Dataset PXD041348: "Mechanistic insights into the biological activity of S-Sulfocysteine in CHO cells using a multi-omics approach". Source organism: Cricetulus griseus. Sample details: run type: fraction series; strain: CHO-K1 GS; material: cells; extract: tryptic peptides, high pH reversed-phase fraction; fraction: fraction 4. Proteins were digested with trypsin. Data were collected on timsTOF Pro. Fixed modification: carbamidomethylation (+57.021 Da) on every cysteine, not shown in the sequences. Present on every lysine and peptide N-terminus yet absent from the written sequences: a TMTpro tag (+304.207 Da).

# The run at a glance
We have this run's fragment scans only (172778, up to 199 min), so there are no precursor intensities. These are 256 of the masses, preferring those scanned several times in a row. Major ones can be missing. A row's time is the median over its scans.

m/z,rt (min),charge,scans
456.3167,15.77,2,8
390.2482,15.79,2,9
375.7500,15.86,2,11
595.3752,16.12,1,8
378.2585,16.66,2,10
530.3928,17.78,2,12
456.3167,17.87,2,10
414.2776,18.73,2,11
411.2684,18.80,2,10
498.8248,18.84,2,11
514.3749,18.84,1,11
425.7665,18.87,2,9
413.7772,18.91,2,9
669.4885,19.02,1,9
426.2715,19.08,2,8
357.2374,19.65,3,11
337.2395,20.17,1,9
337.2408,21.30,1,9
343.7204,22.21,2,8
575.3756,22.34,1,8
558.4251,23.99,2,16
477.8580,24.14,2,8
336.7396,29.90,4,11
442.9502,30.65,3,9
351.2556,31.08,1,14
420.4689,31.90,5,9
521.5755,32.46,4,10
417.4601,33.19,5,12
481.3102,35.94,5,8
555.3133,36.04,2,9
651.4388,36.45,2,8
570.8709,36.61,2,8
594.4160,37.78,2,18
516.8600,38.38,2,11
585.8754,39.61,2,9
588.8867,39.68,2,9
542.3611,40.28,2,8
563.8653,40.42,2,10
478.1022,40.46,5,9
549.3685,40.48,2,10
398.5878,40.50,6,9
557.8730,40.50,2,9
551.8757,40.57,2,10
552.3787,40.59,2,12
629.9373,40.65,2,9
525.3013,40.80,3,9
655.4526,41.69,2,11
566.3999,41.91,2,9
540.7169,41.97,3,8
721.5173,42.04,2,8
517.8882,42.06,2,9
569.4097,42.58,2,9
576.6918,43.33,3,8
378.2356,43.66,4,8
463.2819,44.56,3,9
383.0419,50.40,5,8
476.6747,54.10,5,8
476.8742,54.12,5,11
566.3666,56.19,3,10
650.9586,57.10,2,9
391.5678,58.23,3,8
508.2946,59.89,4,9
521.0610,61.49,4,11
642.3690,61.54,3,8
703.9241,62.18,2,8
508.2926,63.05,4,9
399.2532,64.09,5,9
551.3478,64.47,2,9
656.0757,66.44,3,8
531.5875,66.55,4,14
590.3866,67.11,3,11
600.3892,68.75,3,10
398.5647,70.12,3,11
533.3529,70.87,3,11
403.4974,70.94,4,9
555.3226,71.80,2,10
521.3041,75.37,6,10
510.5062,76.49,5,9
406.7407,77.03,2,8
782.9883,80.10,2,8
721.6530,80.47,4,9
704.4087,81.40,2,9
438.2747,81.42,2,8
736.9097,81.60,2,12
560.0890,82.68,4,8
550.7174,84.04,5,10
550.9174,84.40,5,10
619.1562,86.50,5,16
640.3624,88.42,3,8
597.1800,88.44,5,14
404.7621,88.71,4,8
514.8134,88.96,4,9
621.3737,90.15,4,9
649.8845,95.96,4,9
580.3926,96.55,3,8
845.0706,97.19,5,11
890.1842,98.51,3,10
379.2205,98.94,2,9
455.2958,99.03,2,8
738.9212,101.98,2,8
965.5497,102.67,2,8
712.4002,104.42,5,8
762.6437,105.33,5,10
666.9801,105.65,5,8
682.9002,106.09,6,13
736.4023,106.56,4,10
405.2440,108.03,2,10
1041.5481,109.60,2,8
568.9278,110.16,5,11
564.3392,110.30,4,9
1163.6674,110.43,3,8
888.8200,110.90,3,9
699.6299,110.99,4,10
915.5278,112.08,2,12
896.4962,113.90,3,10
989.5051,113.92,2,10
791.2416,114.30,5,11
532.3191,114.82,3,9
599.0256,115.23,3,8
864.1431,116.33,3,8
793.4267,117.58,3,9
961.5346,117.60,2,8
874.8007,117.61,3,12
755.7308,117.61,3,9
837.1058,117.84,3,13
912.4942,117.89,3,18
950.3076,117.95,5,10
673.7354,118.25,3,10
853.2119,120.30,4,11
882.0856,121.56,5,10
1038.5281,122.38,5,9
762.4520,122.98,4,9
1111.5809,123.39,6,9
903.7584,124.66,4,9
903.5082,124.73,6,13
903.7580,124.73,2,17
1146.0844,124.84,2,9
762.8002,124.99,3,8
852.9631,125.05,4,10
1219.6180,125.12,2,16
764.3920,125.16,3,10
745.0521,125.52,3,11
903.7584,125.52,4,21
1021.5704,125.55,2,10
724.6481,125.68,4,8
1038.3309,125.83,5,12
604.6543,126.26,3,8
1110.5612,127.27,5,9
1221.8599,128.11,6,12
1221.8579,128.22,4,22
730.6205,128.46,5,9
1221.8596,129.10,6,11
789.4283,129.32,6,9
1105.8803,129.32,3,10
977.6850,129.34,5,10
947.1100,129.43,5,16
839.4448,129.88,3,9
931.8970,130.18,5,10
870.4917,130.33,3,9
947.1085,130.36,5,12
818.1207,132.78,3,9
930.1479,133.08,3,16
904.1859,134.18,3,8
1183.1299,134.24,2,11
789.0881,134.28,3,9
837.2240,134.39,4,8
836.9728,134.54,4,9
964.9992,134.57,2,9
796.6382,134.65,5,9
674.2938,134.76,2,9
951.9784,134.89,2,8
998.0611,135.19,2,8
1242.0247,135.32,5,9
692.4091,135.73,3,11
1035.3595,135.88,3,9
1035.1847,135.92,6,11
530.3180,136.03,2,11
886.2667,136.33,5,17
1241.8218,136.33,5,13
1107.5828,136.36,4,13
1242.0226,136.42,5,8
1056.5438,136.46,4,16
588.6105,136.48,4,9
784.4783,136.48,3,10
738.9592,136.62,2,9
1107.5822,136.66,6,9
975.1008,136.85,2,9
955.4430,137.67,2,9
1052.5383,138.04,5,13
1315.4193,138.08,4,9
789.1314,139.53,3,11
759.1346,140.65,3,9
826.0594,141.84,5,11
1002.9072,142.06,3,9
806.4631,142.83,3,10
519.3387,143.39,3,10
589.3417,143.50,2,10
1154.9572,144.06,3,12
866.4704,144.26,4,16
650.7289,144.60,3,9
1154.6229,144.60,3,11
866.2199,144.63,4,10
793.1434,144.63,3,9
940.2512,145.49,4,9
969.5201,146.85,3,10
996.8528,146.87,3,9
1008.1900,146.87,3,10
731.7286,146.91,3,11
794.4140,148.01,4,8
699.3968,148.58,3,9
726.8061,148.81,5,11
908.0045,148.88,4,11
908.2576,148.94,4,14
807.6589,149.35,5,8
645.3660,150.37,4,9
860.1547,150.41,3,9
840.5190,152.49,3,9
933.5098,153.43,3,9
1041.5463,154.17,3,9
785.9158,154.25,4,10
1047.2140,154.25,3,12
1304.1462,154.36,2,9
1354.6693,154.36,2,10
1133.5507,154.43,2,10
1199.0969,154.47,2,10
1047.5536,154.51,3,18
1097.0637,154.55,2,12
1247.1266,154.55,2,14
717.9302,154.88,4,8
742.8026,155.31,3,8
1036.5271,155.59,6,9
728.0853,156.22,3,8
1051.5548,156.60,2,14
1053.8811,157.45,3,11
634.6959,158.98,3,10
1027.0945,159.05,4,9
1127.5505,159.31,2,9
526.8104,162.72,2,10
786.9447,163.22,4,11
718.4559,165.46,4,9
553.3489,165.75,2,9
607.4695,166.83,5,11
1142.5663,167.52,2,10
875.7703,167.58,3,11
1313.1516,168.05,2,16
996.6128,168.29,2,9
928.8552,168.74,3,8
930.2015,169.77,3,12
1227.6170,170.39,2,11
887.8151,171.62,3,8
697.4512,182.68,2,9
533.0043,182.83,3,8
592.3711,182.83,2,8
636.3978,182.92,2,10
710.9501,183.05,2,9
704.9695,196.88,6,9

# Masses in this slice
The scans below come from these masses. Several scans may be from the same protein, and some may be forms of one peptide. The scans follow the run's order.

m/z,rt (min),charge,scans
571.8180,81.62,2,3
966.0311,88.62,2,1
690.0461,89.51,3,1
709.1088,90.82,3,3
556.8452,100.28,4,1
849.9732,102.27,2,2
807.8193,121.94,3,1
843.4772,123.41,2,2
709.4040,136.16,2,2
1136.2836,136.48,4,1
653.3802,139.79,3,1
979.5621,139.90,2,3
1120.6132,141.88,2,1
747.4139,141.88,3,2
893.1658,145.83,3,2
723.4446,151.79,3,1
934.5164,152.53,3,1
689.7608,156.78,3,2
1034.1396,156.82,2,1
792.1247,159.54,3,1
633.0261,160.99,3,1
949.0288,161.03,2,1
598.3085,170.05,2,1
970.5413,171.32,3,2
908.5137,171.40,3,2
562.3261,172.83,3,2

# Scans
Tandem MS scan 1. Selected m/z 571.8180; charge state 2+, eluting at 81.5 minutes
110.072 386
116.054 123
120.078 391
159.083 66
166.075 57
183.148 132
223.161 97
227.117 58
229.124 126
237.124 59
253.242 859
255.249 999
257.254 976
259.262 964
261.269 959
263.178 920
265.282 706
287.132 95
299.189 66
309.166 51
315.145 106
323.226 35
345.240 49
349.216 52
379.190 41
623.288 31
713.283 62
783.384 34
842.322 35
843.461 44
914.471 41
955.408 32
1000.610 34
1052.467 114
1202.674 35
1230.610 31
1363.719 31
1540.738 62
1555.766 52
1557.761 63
ID: no confident match

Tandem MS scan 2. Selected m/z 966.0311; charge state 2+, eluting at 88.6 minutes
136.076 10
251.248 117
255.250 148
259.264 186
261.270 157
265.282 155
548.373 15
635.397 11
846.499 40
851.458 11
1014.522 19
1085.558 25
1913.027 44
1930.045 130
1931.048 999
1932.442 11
ID: MTGSGIYAPNSPK (confidence 90%)
Protein: Pantetheinase (Vnn1, G3I740)
Assignments: 136.076 is Imm-Y; 548.373 is y2; 635.397 is y3; 846.499 is y5; 851.458 is b6; 1014.522 is b7; 1085.558 is b8; 1931.048 is prec

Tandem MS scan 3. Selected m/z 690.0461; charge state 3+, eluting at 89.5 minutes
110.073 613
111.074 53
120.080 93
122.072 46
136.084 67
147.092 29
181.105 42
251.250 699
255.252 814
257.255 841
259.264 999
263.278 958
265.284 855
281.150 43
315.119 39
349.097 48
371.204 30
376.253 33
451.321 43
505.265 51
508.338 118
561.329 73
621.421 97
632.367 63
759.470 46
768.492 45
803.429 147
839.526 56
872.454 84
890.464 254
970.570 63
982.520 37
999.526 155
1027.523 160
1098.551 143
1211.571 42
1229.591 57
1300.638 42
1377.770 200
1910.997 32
ID: AANAGNSHAMAFLGK (confidence 99%)
Protein: Protein sel-1 homolog 1 (Sel1l, G3HA80)
Assignments: 110.073 is Imm-H; 120.080 is Imm-F; 376.253 is b1; 451.321 is y1; 505.265 is b8-H2O^2; 508.338 is y2; 561.329 is b3; 621.421 is y3; 632.367 is b4; 768.492 is y4; 803.429 is b6; 839.526 is y5; 872.454 is b7-H2O; 890.464 is b7; 970.570 is y6; 999.526 is a8; 1027.523 is b8; 1098.551 is b9; 1211.571 is b10-H2O; 1229.591 is b10; 1300.638 is b11

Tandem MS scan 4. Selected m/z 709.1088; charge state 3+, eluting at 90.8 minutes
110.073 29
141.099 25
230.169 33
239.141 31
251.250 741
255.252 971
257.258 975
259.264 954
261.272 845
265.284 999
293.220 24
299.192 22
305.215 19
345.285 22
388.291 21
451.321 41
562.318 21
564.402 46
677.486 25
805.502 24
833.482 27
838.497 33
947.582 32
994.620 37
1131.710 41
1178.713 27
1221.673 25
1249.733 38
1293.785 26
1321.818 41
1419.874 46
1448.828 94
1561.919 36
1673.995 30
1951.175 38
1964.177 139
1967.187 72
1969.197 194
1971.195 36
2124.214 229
ID: EQKPSAAQLLK (confidence 90%)
Protein: Cysteine--tRNA ligase, cytoplasmic (Cars1, A0A8C2MNF9)
Assignments: 305.215 is cleaved tag; 451.321 is y1; 562.318 is b2; 564.402 is y2; 677.486 is y3; 994.620 is b3; 1131.710 is y8; 1178.713 is b5; 1249.733 is b6; 1448.828 is b8; 1561.919 is b9

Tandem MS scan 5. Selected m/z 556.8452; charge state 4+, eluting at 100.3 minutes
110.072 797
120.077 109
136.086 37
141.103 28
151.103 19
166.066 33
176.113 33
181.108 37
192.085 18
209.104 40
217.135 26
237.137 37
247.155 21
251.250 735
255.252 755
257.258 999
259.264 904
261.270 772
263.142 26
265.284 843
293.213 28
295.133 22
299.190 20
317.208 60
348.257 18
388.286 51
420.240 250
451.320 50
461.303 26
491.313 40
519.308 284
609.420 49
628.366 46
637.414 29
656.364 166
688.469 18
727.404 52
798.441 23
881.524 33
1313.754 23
ID: DVHAALKPFSVK (confidence 99%)
Protein: Cysteine--tRNA ligase, cytoplasmic (Cars1, A0A8C2MNF9)
Assignments: 110.072 is Imm-H; 420.240 is b1; 451.320 is y1; 491.313 is a2; 519.308 is b2; 628.366 is a3; 637.414 is y3; 656.364 is b3; 688.469 is internal AALK; 727.404 is b4; 798.441 is b5

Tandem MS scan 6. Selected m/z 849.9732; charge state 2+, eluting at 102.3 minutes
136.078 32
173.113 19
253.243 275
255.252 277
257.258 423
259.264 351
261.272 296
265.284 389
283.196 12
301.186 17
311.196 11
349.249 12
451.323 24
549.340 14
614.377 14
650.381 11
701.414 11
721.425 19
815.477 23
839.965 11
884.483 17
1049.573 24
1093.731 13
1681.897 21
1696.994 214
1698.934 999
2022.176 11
ID: LMTAYNSYK (confidence 90%)
Protein: Protein sel-1 homolog 1 (Sel1l, G3HA80)
Assignments: 136.078 is Imm-Y; 451.323 is y1; 549.340 is b2; 614.377 is y2; 650.381 is b3; 701.414 is y3; 721.425 is b4; 884.483 is b5; 1049.573 is y6; 1698.934 is prec

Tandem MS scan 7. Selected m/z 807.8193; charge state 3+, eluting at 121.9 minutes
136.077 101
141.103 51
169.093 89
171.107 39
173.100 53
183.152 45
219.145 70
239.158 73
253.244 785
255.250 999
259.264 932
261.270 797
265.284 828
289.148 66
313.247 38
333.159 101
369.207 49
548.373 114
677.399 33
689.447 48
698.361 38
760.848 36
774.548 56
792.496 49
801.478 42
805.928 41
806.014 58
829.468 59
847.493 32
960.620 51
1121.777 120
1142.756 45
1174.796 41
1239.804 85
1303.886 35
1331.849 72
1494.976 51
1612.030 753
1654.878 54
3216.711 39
ID: TASPPAPSPAPPAISPIIK via the M+1 peak (confidence 60%) / NLTKILAAVVGGERSER (confidence 15%)
The evidence is split between these peptides.
Protein: CDC42 effector protein 1 (Cdc42ep1, A0A3L7I2A7), if the peptide is right
Assignments, taking the likeliest candidate: 774.548 is y4; 801.478 is prec-H2O^3; 829.468 is b6; 1142.756 is y8; 1239.804 is y9

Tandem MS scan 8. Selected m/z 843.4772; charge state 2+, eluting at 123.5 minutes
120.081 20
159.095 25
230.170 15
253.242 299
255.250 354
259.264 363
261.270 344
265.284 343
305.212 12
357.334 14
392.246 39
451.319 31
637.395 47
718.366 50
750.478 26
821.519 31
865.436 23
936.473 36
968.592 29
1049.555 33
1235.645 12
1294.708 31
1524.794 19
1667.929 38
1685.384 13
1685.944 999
ID: SPNDFALWK (confidence 90%)
Protein: Cysteine--tRNA ligase, cytoplasmic (Cars1, A0A8C2MNF9)
Assignments: 120.081 is Imm-F; 305.212 is cleaved tag; 392.246 is b1; 451.319 is y1; 637.395 is y2; 718.366 is b4; 750.478 is y3; 821.519 is y4; 865.436 is b5; 936.473 is b6; 968.592 is y5; 1049.555 is b7; 1235.645 is b8; 1294.708 is y8; 1685.944 is prec

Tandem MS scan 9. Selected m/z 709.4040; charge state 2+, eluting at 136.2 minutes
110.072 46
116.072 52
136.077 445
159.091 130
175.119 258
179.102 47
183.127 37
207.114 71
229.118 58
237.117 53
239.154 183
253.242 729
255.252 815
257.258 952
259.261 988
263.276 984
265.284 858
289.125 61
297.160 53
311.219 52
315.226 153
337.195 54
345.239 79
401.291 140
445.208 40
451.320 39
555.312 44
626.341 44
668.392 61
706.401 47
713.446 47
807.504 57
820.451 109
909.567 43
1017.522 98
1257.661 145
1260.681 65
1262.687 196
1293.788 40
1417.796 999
ID: SYISFDILR (confidence 90%)
Protein: Cysteine--tRNA ligase, cytoplasmic (Cars1, A0A8C2MNF9)
Assignments: 136.077 is Imm-Y; 175.119 is y1; 401.291 is y3; 555.312 is b2; 668.392 is b3; 1017.522 is b6; 1417.796 is prec

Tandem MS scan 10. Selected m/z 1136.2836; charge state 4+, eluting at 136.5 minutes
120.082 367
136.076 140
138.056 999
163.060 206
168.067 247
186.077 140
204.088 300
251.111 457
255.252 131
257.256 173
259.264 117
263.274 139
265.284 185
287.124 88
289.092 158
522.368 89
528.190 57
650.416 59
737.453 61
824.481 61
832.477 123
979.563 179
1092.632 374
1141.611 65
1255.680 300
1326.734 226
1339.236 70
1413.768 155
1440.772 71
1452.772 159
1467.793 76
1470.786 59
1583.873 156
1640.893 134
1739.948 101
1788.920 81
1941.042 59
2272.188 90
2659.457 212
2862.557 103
ID: GQTALGFLYASGLGVN[+1864.6342]SSQAK (confidence 90%)
Protein: Protein sel-1 homolog 1 (Sel1l, G3HA80)
Assignments: 120.082 is Imm-F; 136.076 is Imm-Y; 138.056 is oxonium HexNAc fragment; 168.067 is oxonium HexNAc-2H2O; 186.077 is oxonium HexNAc-H2O; 204.088 is oxonium HexNAc; 528.190 is oxonium Hex2HexNAc; 650.416 is y3; 737.453 is y4; 824.481 is y5; 832.477 is b6; 979.563 is b7; 1092.632 is b8; 1255.680 is b9; 1326.734 is b10; 1339.236 is Y0^2; 1413.768 is b11; 1440.772 is Y1^2; 1452.772 is b12-H2O; 1470.786 is b12; 1583.873 is b13; 1640.893 is b14; 1739.948 is b15; 1941.042 is b17

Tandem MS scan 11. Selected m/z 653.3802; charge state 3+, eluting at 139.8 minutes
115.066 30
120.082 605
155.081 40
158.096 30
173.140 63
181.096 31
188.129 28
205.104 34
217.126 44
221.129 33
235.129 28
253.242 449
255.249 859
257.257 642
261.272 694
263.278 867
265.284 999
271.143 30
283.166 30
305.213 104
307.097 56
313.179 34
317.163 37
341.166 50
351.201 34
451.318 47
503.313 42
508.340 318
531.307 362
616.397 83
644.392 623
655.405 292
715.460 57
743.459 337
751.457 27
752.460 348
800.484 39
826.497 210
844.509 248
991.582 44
ID: PELVTFNTPFGK (confidence 99%)
Protein: Pantetheinase (Vnn1, G3I740)
Assignments: 120.082 is Imm-F; 305.213 is cleaved tag; 451.318 is y1; 503.313 is a2; 508.340 is y2; 531.307 is b2; 616.397 is a3; 644.392 is b3; 655.405 is y3; 715.460 is a4; 743.459 is b4; 752.460 is y4; 826.497 is b5-H2O; 844.509 is b5; 991.582 is b6

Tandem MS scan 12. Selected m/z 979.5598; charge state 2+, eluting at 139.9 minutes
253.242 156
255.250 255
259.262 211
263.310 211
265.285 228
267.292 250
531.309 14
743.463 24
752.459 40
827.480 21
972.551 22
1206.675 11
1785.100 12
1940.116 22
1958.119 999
The same neutral mass as scan 11, at another charge and at about the same time. The peaks in common include that scan's b2, b4 and y4.
ID: PELVTFNTPFGK (confidence 85%)
Protein: Pantetheinase (Vnn1, G3I740)
Assignments: 531.309 is b2; 743.463 is b4; 752.459 is y4; 1206.675 is b8; 1958.119 is prec

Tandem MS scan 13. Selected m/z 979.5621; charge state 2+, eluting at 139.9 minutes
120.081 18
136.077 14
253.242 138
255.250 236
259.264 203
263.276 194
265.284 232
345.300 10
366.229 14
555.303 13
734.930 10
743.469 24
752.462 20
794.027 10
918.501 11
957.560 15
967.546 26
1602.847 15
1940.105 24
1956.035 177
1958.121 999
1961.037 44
ID: PELVTFNTPFGK (confidence 85%)
Protein: Pantetheinase (Vnn1, G3I740)
Assignments: 120.081 is Imm-F; 743.469 is b4; 752.462 is y4; 967.546 is y6; 1958.121 is prec

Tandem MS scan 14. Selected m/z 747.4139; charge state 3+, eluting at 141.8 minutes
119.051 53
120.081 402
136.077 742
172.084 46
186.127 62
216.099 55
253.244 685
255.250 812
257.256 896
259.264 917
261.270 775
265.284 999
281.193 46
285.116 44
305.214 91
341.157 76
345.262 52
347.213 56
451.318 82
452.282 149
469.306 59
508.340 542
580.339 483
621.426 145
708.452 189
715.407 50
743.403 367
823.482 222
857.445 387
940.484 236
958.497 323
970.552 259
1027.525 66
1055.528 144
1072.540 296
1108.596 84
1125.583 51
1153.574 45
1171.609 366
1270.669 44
ID: FQYNTNVVFDSLGK (confidence 99%)
Protein: Pantetheinase (Vnn1, G3I740)
Assignments: 120.081 is Imm-F; 136.077 is Imm-Y; 216.099 is internal NT; 305.214 is cleaved tag; 451.318 is y1; 452.282 is b1; 508.340 is y2; 580.339 is b2; 621.426 is y3; 708.452 is y4; 715.407 is a3; 743.403 is b3; 823.482 is y5; 857.445 is b4; 940.484 is b5-H2O; 958.497 is b5; 970.552 is y6; 1072.540 is b6; 1171.609 is b7; 1270.669 is b8

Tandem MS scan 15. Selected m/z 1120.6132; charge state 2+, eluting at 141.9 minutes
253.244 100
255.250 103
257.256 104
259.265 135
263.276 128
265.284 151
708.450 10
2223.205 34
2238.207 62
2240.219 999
ID: FQYNTNVVFDSLGK (confidence 60%)
Protein: Pantetheinase (Vnn1, G3I740), if the peptide is right
Assignments: 708.450 is y4; 2240.219 is prec

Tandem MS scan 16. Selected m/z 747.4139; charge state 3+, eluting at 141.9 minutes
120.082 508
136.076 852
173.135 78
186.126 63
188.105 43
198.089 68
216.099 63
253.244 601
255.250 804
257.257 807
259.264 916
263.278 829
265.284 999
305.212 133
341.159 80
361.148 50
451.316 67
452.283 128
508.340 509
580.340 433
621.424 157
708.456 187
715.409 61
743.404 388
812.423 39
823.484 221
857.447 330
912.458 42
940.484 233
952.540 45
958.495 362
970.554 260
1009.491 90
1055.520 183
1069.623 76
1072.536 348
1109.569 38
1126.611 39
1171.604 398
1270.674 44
Same precursor as scan 14 and at about the same time. The peaks in common include scan 14's b7, b8, y1, y2, y3, y4, y5 and y6.
ID: FQYNTNVVFDSLGK (confidence 99%)
Protein: Pantetheinase (Vnn1, G3I740)
Assignments: 120.082 is Imm-F; 136.076 is Imm-Y; 198.089 is internal NT-H2O; 216.099 is internal NT; 305.212 is cleaved tag; 451.316 is y1; 452.283 is b1; 508.340 is y2; 580.340 is b2; 621.424 is y3; 708.456 is y4; 715.409 is a3; 743.404 is b3; 823.484 is y5; 857.447 is b4; 940.484 is b5-H2O; 952.540 is y6-H2O; 958.495 is b5; 970.554 is y6; 1055.520 is b6-NH3; 1069.623 is y7; 1072.536 is b6; 1171.604 is b7; 1270.674 is b8

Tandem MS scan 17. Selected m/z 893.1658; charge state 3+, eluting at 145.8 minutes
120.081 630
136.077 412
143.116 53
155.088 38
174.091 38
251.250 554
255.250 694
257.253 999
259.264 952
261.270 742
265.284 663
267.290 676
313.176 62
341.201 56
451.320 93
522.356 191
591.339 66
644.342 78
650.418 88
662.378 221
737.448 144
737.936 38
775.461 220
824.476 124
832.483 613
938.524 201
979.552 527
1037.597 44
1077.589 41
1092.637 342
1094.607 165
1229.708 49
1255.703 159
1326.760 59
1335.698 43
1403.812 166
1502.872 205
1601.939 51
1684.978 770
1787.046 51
ID: GQTALGFLYASGLGVNSSQAK (confidence 99%)
Protein: Protein sel-1 homolog 1 (Sel1l, G3HA80)
Assignments: 120.081 is Imm-F; 136.077 is Imm-Y; 451.320 is y1; 522.356 is y2; 591.339 is b3; 650.418 is y3; 662.378 is b4; 737.448 is y4; 775.461 is b5; 824.476 is y5; 832.483 is b6; 938.524 is y6; 979.552 is b7; 1037.597 is y7; 1077.589 is y8-NH3; 1092.637 is b8; 1094.607 is y8; 1255.703 is b9

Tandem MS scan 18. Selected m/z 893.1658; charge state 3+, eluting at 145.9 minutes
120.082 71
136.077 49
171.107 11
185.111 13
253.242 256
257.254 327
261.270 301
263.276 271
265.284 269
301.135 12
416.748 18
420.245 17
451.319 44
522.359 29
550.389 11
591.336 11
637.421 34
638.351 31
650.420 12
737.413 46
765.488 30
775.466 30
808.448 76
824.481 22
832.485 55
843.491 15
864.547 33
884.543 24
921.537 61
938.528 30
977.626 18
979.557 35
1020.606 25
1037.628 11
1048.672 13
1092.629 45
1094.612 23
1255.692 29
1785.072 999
Same precursor as scan 17 and at about the same time. Shared peaks include that scan's b8, b9, y1, y2, y3, y5, y6 and y8.
ID: GQTALGFLYASGLGVNSSQAK (confidence 90%)
Protein: Protein sel-1 homolog 1 (Sel1l, G3HA80)
Assignments: 120.082 is Imm-F; 136.077 is Imm-Y; 451.319 is y1; 522.359 is y2; 591.336 is b3; 650.420 is y3; 775.466 is b5; 824.481 is y5; 832.485 is b6; 938.528 is y6; 979.557 is b7; 1092.629 is b8; 1094.612 is y8; 1255.692 is b9
Probable co-eluting peptide: DAFVAIVQSVK, 2+, precursor 893.04. Ions: 550.389 is y2; 637.421 is y3; 638.351 is b3; 737.413 is b4; 808.448 is b5; 864.547 is y5; 921.537 is b6; 977.626 is y6; 1020.606 is b7; 1048.672 is y7

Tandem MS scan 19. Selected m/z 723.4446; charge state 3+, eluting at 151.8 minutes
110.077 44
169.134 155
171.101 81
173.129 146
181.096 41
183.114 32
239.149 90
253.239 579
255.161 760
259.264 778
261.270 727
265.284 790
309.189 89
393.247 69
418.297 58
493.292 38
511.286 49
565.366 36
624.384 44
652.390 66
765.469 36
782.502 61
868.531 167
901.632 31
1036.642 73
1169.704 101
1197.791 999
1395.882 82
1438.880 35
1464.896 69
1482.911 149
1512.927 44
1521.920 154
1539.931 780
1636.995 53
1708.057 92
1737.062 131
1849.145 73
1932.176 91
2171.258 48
ID: LFSLKPTSGPVLTVT (confidence 99%)
Protein: Pantetheinase (Vnn1, G3I740)
Assignments: 418.297 is b1; 565.366 is b2; 652.390 is b3; 868.531 is b11^2; 1197.791 is b5; 1395.882 is b7; 1464.896 is b8-H2O; 1482.911 is b8; 1521.920 is b9-H2O; 1539.931 is b9; 1636.995 is b10; 1849.145 is b12; 1932.176 is b13-H2O

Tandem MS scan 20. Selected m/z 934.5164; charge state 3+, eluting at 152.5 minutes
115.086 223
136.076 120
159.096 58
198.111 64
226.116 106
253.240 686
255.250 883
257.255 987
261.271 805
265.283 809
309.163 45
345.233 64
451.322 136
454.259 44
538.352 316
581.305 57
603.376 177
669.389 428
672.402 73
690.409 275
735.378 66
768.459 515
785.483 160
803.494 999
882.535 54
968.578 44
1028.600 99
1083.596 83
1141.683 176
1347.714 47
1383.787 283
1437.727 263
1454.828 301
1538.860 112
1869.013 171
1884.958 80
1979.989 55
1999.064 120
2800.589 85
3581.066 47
ID: NAISLPQLNQATYDSLVMSK (confidence 99%)
Protein: CDC42 effector protein 1 (Cdc42ep1, A0A3L7I2A7)
Assignments: 136.076 is Imm-Y; 226.116 is internal PQ; 451.322 is y1; 538.352 is y2; 581.305 is internal PQLNQ; 603.376 is b3; 669.389 is y3; 672.402 is b4-H2O; 690.409 is b4; 768.459 is y4; 785.483 is b5-H2O; 803.494 is b5; 882.535 is b6-H2O; 968.578 is y6; 1028.600 is b7; 1083.596 is y7; 1141.683 is b8; 1347.714 is y9; 1383.787 is b10; 1454.828 is b11; 1538.860 is b12-NH3; 1884.958 is y14-NH3; 1999.064 is y15

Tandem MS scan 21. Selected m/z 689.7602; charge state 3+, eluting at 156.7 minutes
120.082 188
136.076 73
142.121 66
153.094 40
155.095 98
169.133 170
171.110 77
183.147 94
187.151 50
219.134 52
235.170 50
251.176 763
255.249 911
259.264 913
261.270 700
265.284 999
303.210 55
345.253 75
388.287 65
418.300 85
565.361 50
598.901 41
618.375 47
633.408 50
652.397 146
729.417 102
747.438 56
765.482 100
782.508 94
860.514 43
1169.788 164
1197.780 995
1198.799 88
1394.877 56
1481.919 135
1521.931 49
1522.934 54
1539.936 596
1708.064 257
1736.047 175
Against scan 19, the neutral mass is about 101.05 Da lighter. Recurring here: scan 19's b1, b2, b3, b5 and b9.
ID: LFSLKPTSGPVLTV (confidence 99%)
Protein: Pantetheinase (Vnn1, G3I740)
Assignments: 120.082 is Imm-F; 219.134 is y2; 418.300 is b1; 565.361 is b2; 652.397 is b3; 765.482 is b4; 1169.788 is a5; 1197.780 is b5; 1521.931 is b9-H2O; 1522.934 is b9-H2O 13C; 1539.936 is b9; 1708.064 is a11; 1736.047 is b11

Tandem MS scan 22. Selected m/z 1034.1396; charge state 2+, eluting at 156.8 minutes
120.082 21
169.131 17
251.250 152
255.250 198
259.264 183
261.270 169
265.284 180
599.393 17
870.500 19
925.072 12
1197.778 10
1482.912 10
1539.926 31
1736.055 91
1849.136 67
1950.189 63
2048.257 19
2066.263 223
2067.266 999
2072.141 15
The same neutral mass as scan 21, at another charge and at about the same time. The peaks in common include scan 21's b5, b9 and b11.
ID: LFSLKPTSGPVLTV (confidence 90%)
Protein: Pantetheinase (Vnn1, G3I740)
Assignments: 120.082 is Imm-F; 925.072 is b12^2; 1197.778 is b5; 1482.912 is b8; 1539.926 is b9; 1736.055 is b11; 1849.136 is b12; 1950.189 is b13; 2067.266 is prec

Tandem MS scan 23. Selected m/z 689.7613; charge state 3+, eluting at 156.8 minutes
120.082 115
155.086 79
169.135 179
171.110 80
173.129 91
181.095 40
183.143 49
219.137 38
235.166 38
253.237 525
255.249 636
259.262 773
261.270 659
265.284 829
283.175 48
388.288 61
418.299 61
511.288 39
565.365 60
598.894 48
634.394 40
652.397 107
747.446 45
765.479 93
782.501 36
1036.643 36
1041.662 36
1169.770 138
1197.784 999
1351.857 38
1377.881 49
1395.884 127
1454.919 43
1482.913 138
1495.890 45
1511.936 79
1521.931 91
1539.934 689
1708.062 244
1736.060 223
The same neutral mass as scan 22, at another charge and at about the same time. Recurring here: scan 22's b5, b8, b9 and b11.
ID: LFSLKPTSGPVLTV (confidence 99%)
Protein: Pantetheinase (Vnn1, G3I740)
Assignments: 120.082 is Imm-F; 418.299 is b1; 565.365 is b2; 652.397 is b3; 765.479 is b4; 1197.784 is b5; 1377.881 is b7-H2O; 1395.884 is b7; 1454.919 is a8; 1482.913 is b8; 1511.936 is a9; 1521.931 is b9-H2O; 1539.934 is b9; 1708.062 is a11; 1736.060 is b11

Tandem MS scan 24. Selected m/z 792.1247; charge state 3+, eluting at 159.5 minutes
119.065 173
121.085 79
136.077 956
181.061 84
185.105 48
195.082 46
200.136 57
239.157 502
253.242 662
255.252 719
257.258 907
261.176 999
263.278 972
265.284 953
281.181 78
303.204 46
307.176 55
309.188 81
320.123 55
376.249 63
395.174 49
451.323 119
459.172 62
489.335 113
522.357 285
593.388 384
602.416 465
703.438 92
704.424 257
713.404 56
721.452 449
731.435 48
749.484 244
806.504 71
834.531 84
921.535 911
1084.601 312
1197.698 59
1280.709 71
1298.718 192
ID: ALLFGDYLTQNIQAAK (confidence 99%)
Protein: Protein sel-1 homolog 1 (Sel1l, G3HA80)
Assignments: 136.077 is Imm-Y; 320.123 is internal FGD; 376.249 is b1; 451.323 is y1; 489.335 is b2; 522.357 is y2; 593.388 is y3; 602.416 is b3; 703.438 is y4-H2O; 704.424 is y4-NH3; 721.452 is y4; 749.484 is b4; 806.504 is b5; 834.531 is y5; 921.535 is b6; 1084.601 is b7; 1197.698 is b8; 1280.709 is b9-H2O; 1298.718 is b9

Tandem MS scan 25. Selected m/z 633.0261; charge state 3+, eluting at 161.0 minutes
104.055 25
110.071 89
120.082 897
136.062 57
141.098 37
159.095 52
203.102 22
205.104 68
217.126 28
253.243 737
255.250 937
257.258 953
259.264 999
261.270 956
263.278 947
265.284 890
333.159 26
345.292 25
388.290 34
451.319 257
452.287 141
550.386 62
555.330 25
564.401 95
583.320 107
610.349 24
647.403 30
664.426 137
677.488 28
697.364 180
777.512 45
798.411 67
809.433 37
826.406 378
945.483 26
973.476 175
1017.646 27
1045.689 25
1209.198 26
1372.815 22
ID: FMNEFFLNVK (confidence 99%)
Protein: Cysteine--tRNA ligase, cytoplasmic (Cars1, A0A8C2MNF9)
Assignments: 120.082 is Imm-F; 451.319 is y1; 550.386 is y2; 555.330 is a2; 583.320 is b2; 647.403 is y3-NH3; 664.426 is y3; 697.364 is b3; 777.512 is y4; 798.411 is a4; 826.406 is b4; 945.483 is a5; 973.476 is b5

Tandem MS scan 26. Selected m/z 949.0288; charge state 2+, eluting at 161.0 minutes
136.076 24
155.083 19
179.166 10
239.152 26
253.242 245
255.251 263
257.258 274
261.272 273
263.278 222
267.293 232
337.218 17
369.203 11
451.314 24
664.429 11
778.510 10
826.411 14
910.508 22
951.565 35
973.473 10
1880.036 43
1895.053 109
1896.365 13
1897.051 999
The same neutral mass as scan 25, at another charge and at about the same time. Shared peaks include that scan's b4, b5, y1 and y3.
ID: FMNEFFLNVK (confidence 90%)
Protein: Cysteine--tRNA ligase, cytoplasmic (Cars1, A0A8C2MNF9)
Assignments: 451.314 is y1; 664.429 is y3; 826.411 is b4; 973.473 is b5; 1897.051 is prec

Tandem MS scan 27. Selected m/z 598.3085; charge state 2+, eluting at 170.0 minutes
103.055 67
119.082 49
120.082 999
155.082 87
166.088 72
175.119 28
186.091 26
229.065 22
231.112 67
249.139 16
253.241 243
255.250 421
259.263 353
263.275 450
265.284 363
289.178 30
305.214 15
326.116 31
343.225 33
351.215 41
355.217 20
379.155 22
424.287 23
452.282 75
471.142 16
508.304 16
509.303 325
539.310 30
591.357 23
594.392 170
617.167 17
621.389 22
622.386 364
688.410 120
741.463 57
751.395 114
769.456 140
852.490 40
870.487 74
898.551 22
ID: FGIFTCF (confidence 99%)
Protein: Pantetheinase (Vnn1, G3I740)
Assignments: 120.082 is Imm-F; 166.088 is y1; 305.214 is cleaved tag; 326.116 is y2; 424.287 is a1; 452.282 is b1; 509.303 is b2; 594.392 is a3; 622.386 is b3; 741.463 is a4; 769.456 is b4; 852.490 is b5-H2O

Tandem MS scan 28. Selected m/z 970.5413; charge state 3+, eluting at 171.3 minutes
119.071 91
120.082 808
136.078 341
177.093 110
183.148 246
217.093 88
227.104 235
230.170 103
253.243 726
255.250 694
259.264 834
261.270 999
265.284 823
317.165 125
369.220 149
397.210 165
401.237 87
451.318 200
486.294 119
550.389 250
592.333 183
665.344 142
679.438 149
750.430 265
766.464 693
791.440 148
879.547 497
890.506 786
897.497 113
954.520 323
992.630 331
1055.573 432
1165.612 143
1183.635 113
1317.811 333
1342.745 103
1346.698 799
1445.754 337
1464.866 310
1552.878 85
ID: SLSGTFGTQYVFPEVLLSEVK (confidence 99%)
Protein: Pantetheinase (Vnn1, G3I740)
Assignments: 120.082 is Imm-F; 136.078 is Imm-Y; 227.104 is internal PE; 451.318 is y1; 550.389 is y2; 679.438 is y3; 750.430 is b5; 766.464 is y4; 879.547 is y5; 897.497 is b6; 954.520 is b7; 992.630 is y6; 1055.573 is b8; 1165.612 is b9-H2O; 1183.635 is b9; 1317.811 is y9; 1346.698 is b10; 1445.754 is b11; 1464.866 is y10

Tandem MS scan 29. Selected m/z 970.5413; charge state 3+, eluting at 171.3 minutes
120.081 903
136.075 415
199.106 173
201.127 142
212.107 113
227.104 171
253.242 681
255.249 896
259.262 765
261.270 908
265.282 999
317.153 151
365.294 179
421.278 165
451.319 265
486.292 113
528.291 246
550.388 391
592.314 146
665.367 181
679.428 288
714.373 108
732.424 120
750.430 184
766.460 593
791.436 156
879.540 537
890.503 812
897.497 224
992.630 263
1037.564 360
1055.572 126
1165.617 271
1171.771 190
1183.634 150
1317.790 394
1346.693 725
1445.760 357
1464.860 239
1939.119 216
Same precursor as scan 28 and at about the same time. Shared peaks include scan 28's y1, y2, y3, y4, y5, y6, y9 and y10.
ID: SLSGTFGTQYVFPEVLLSEVK (confidence 99%)
Protein: Pantetheinase (Vnn1, G3I740)
Assignments: 120.081 is Imm-F; 136.075 is Imm-Y; 199.106 is internal PE-CO; 227.104 is internal PE; 451.319 is y1; 550.388 is y2; 679.428 is y3; 732.424 is b5-H2O; 750.430 is b5; 766.460 is y4; 879.540 is y5; 897.497 is b6; 992.630 is y6; 1037.564 is b8-H2O; 1055.572 is b8; 1165.617 is b9-H2O; 1183.634 is b9; 1317.790 is y9; 1346.693 is b10; 1445.760 is b11; 1464.860 is y10

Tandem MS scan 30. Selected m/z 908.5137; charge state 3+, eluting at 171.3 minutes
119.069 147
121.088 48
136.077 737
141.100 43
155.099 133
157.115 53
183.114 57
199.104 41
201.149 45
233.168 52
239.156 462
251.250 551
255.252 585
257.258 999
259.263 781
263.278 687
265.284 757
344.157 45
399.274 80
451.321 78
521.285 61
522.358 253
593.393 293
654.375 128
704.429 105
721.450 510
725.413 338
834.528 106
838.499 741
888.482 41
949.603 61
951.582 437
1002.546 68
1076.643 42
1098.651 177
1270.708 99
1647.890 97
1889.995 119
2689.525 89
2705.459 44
Relative to scan 24, this peptide measures about 349.17 Da heavier. Recurring here: scan 24's y1, y2, y3, y4 and y5. Moved by the same mass: scan 24's b1 to 725.413 (b4 here), b2 to 838.499 (b5 here), b3 to 951.582 (b6 here), b4 to 1098.651 (b7 here), b6 to 1270.708 (b9 here).
ID: VSYALLFGDYLTQNIQAAK (confidence 99%)
Protein: Protein sel-1 homolog 1 (Sel1l, G3HA80)
Assignments: 136.077 is Imm-Y; 344.157 is internal TQN; 451.321 is y1; 522.358 is y2; 593.393 is y3; 654.375 is b3; 704.429 is y4-NH3; 721.450 is y4; 725.413 is b4; 834.528 is y5; 838.499 is b5; 951.582 is b6; 1076.643 is y7; 1098.651 is b7; 1270.708 is b9; 1647.890 is b12; 1889.995 is b14

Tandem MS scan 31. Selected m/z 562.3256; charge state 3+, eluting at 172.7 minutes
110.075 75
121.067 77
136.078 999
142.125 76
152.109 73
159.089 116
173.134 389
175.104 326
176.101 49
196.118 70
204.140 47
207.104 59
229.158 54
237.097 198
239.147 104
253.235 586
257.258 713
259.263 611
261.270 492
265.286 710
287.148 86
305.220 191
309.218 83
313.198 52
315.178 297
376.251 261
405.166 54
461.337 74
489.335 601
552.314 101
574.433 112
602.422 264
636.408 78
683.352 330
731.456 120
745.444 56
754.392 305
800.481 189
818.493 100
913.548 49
ID: ALLESIAMYLTR (confidence 99%)
Protein: Cysteine--tRNA ligase, cytoplasmic (Cars1, A0A8C2MNF9)
Assignments: 136.078 is Imm-Y; 376.251 is b1; 461.337 is a2; 489.335 is b2; 552.314 is y4; 602.422 is b3; 683.352 is y5; 731.456 is b4; 754.392 is y6; 800.481 is b5-H2O; 818.493 is b5

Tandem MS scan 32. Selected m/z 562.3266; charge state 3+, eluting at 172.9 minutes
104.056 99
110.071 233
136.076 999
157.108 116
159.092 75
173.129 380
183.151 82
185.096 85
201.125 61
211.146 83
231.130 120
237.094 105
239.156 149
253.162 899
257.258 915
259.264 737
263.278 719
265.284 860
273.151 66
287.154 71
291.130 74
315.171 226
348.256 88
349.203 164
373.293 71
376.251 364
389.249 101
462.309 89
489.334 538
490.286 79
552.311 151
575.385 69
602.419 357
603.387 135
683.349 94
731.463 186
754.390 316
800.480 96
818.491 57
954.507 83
Same precursor as scan 31 and at about the same time. Recurring here: scan 31's b1, b2, b3, b4, b5, y4, y5 and y6.
ID: ALLESIAMYLTR (confidence 99%)
Protein: Cysteine--tRNA ligase, cytoplasmic (Cars1, A0A8C2MNF9)
Assignments: 136.076 is Imm-Y; 157.108 is y1-H2O; 348.256 is a1; 376.251 is b1; 389.249 is y3; 489.334 is b2; 552.311 is y4; 602.419 is b3; 683.349 is y5; 731.463 is b4; 754.390 is y6; 800.480 is b5-H2O; 818.491 is b5; 954.507 is y8

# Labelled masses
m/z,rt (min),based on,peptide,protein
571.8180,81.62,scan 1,not assigned,-
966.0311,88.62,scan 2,MTGSGIYAPNSPK,Vnn1
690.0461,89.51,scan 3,AANAGNSHAMAFLGK,Sel1l
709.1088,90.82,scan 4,EQKPSAAQLLK,Cars1
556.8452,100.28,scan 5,DVHAALKPFSVK,Cars1
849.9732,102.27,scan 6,LMTAYNSYK,Sel1l
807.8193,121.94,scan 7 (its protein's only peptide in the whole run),TASPPAPSPAPPAISPIIK via the M+1 peak (uncertain),"Cdc42ep1, if the peptide is right (rests on one peptide)"
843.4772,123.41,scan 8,SPNDFALWK,Cars1
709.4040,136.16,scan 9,SYISFDILR,Cars1
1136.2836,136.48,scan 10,GQTALGFLYASGLGVN[+1864.6342]SSQAK,Sel1l
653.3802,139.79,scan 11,PELVTFNTPFGK,Vnn1
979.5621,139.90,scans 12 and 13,PELVTFNTPFGK,Vnn1
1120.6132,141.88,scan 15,FQYNTNVVFDSLGK (uncertain),"Vnn1, if the peptide is right"
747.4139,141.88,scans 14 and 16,FQYNTNVVFDSLGK,Vnn1
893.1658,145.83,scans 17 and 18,GQTALGFLYASGLGVNSSQAK,Sel1l
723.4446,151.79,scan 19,LFSLKPTSGPVLTVT,Vnn1
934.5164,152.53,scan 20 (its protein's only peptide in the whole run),NAISLPQLNQATYDSLVMSK,Cdc42ep1 (rests on one peptide)
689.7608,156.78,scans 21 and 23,LFSLKPTSGPVLTV,Vnn1
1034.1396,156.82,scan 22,LFSLKPTSGPVLTV,Vnn1
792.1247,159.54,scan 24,ALLFGDYLTQNIQAAK,Sel1l
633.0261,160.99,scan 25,FMNEFFLNVK,Cars1
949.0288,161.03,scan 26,FMNEFFLNVK,Cars1
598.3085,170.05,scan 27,FGIFTCF,Vnn1
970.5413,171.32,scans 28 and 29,SLSGTFGTQYVFPEVLLSEVK,Vnn1
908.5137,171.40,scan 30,VSYALLFGDYLTQNIQAAK,Sel1l
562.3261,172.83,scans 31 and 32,ALLESIAMYLTR,Cars1

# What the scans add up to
- Scans 2, 11, 12, 13, 14, 16, 19, 21, 22, 23, 27, 28 and 29: 7 peptides of Pantetheinase (Vnn1, G3I740). These scans cover residues 159-172, 195-213, 275-287, 426-446 and 460-474 of its 512 residues. Scan 15 may belong here too.
- Scans 3, 6, 10, 17, 18, 24 and 30: 5 peptides of Protein sel-1 homolog 1 (Sel1l, G3HA80). These scans cover residues 225-243, 257-277, 404-418 and 559-567 of its 794 residues.
- Scans 4, 5, 8, 9, 25, 26, 31 and 32: 6 peptides of Cysteine--tRNA ligase, cytoplasmic (Cars1, A0A8C2MNF9). These scans cover residues 153-161, 200-222, 399-407, 541-550 and 625-636 of its 831 residues.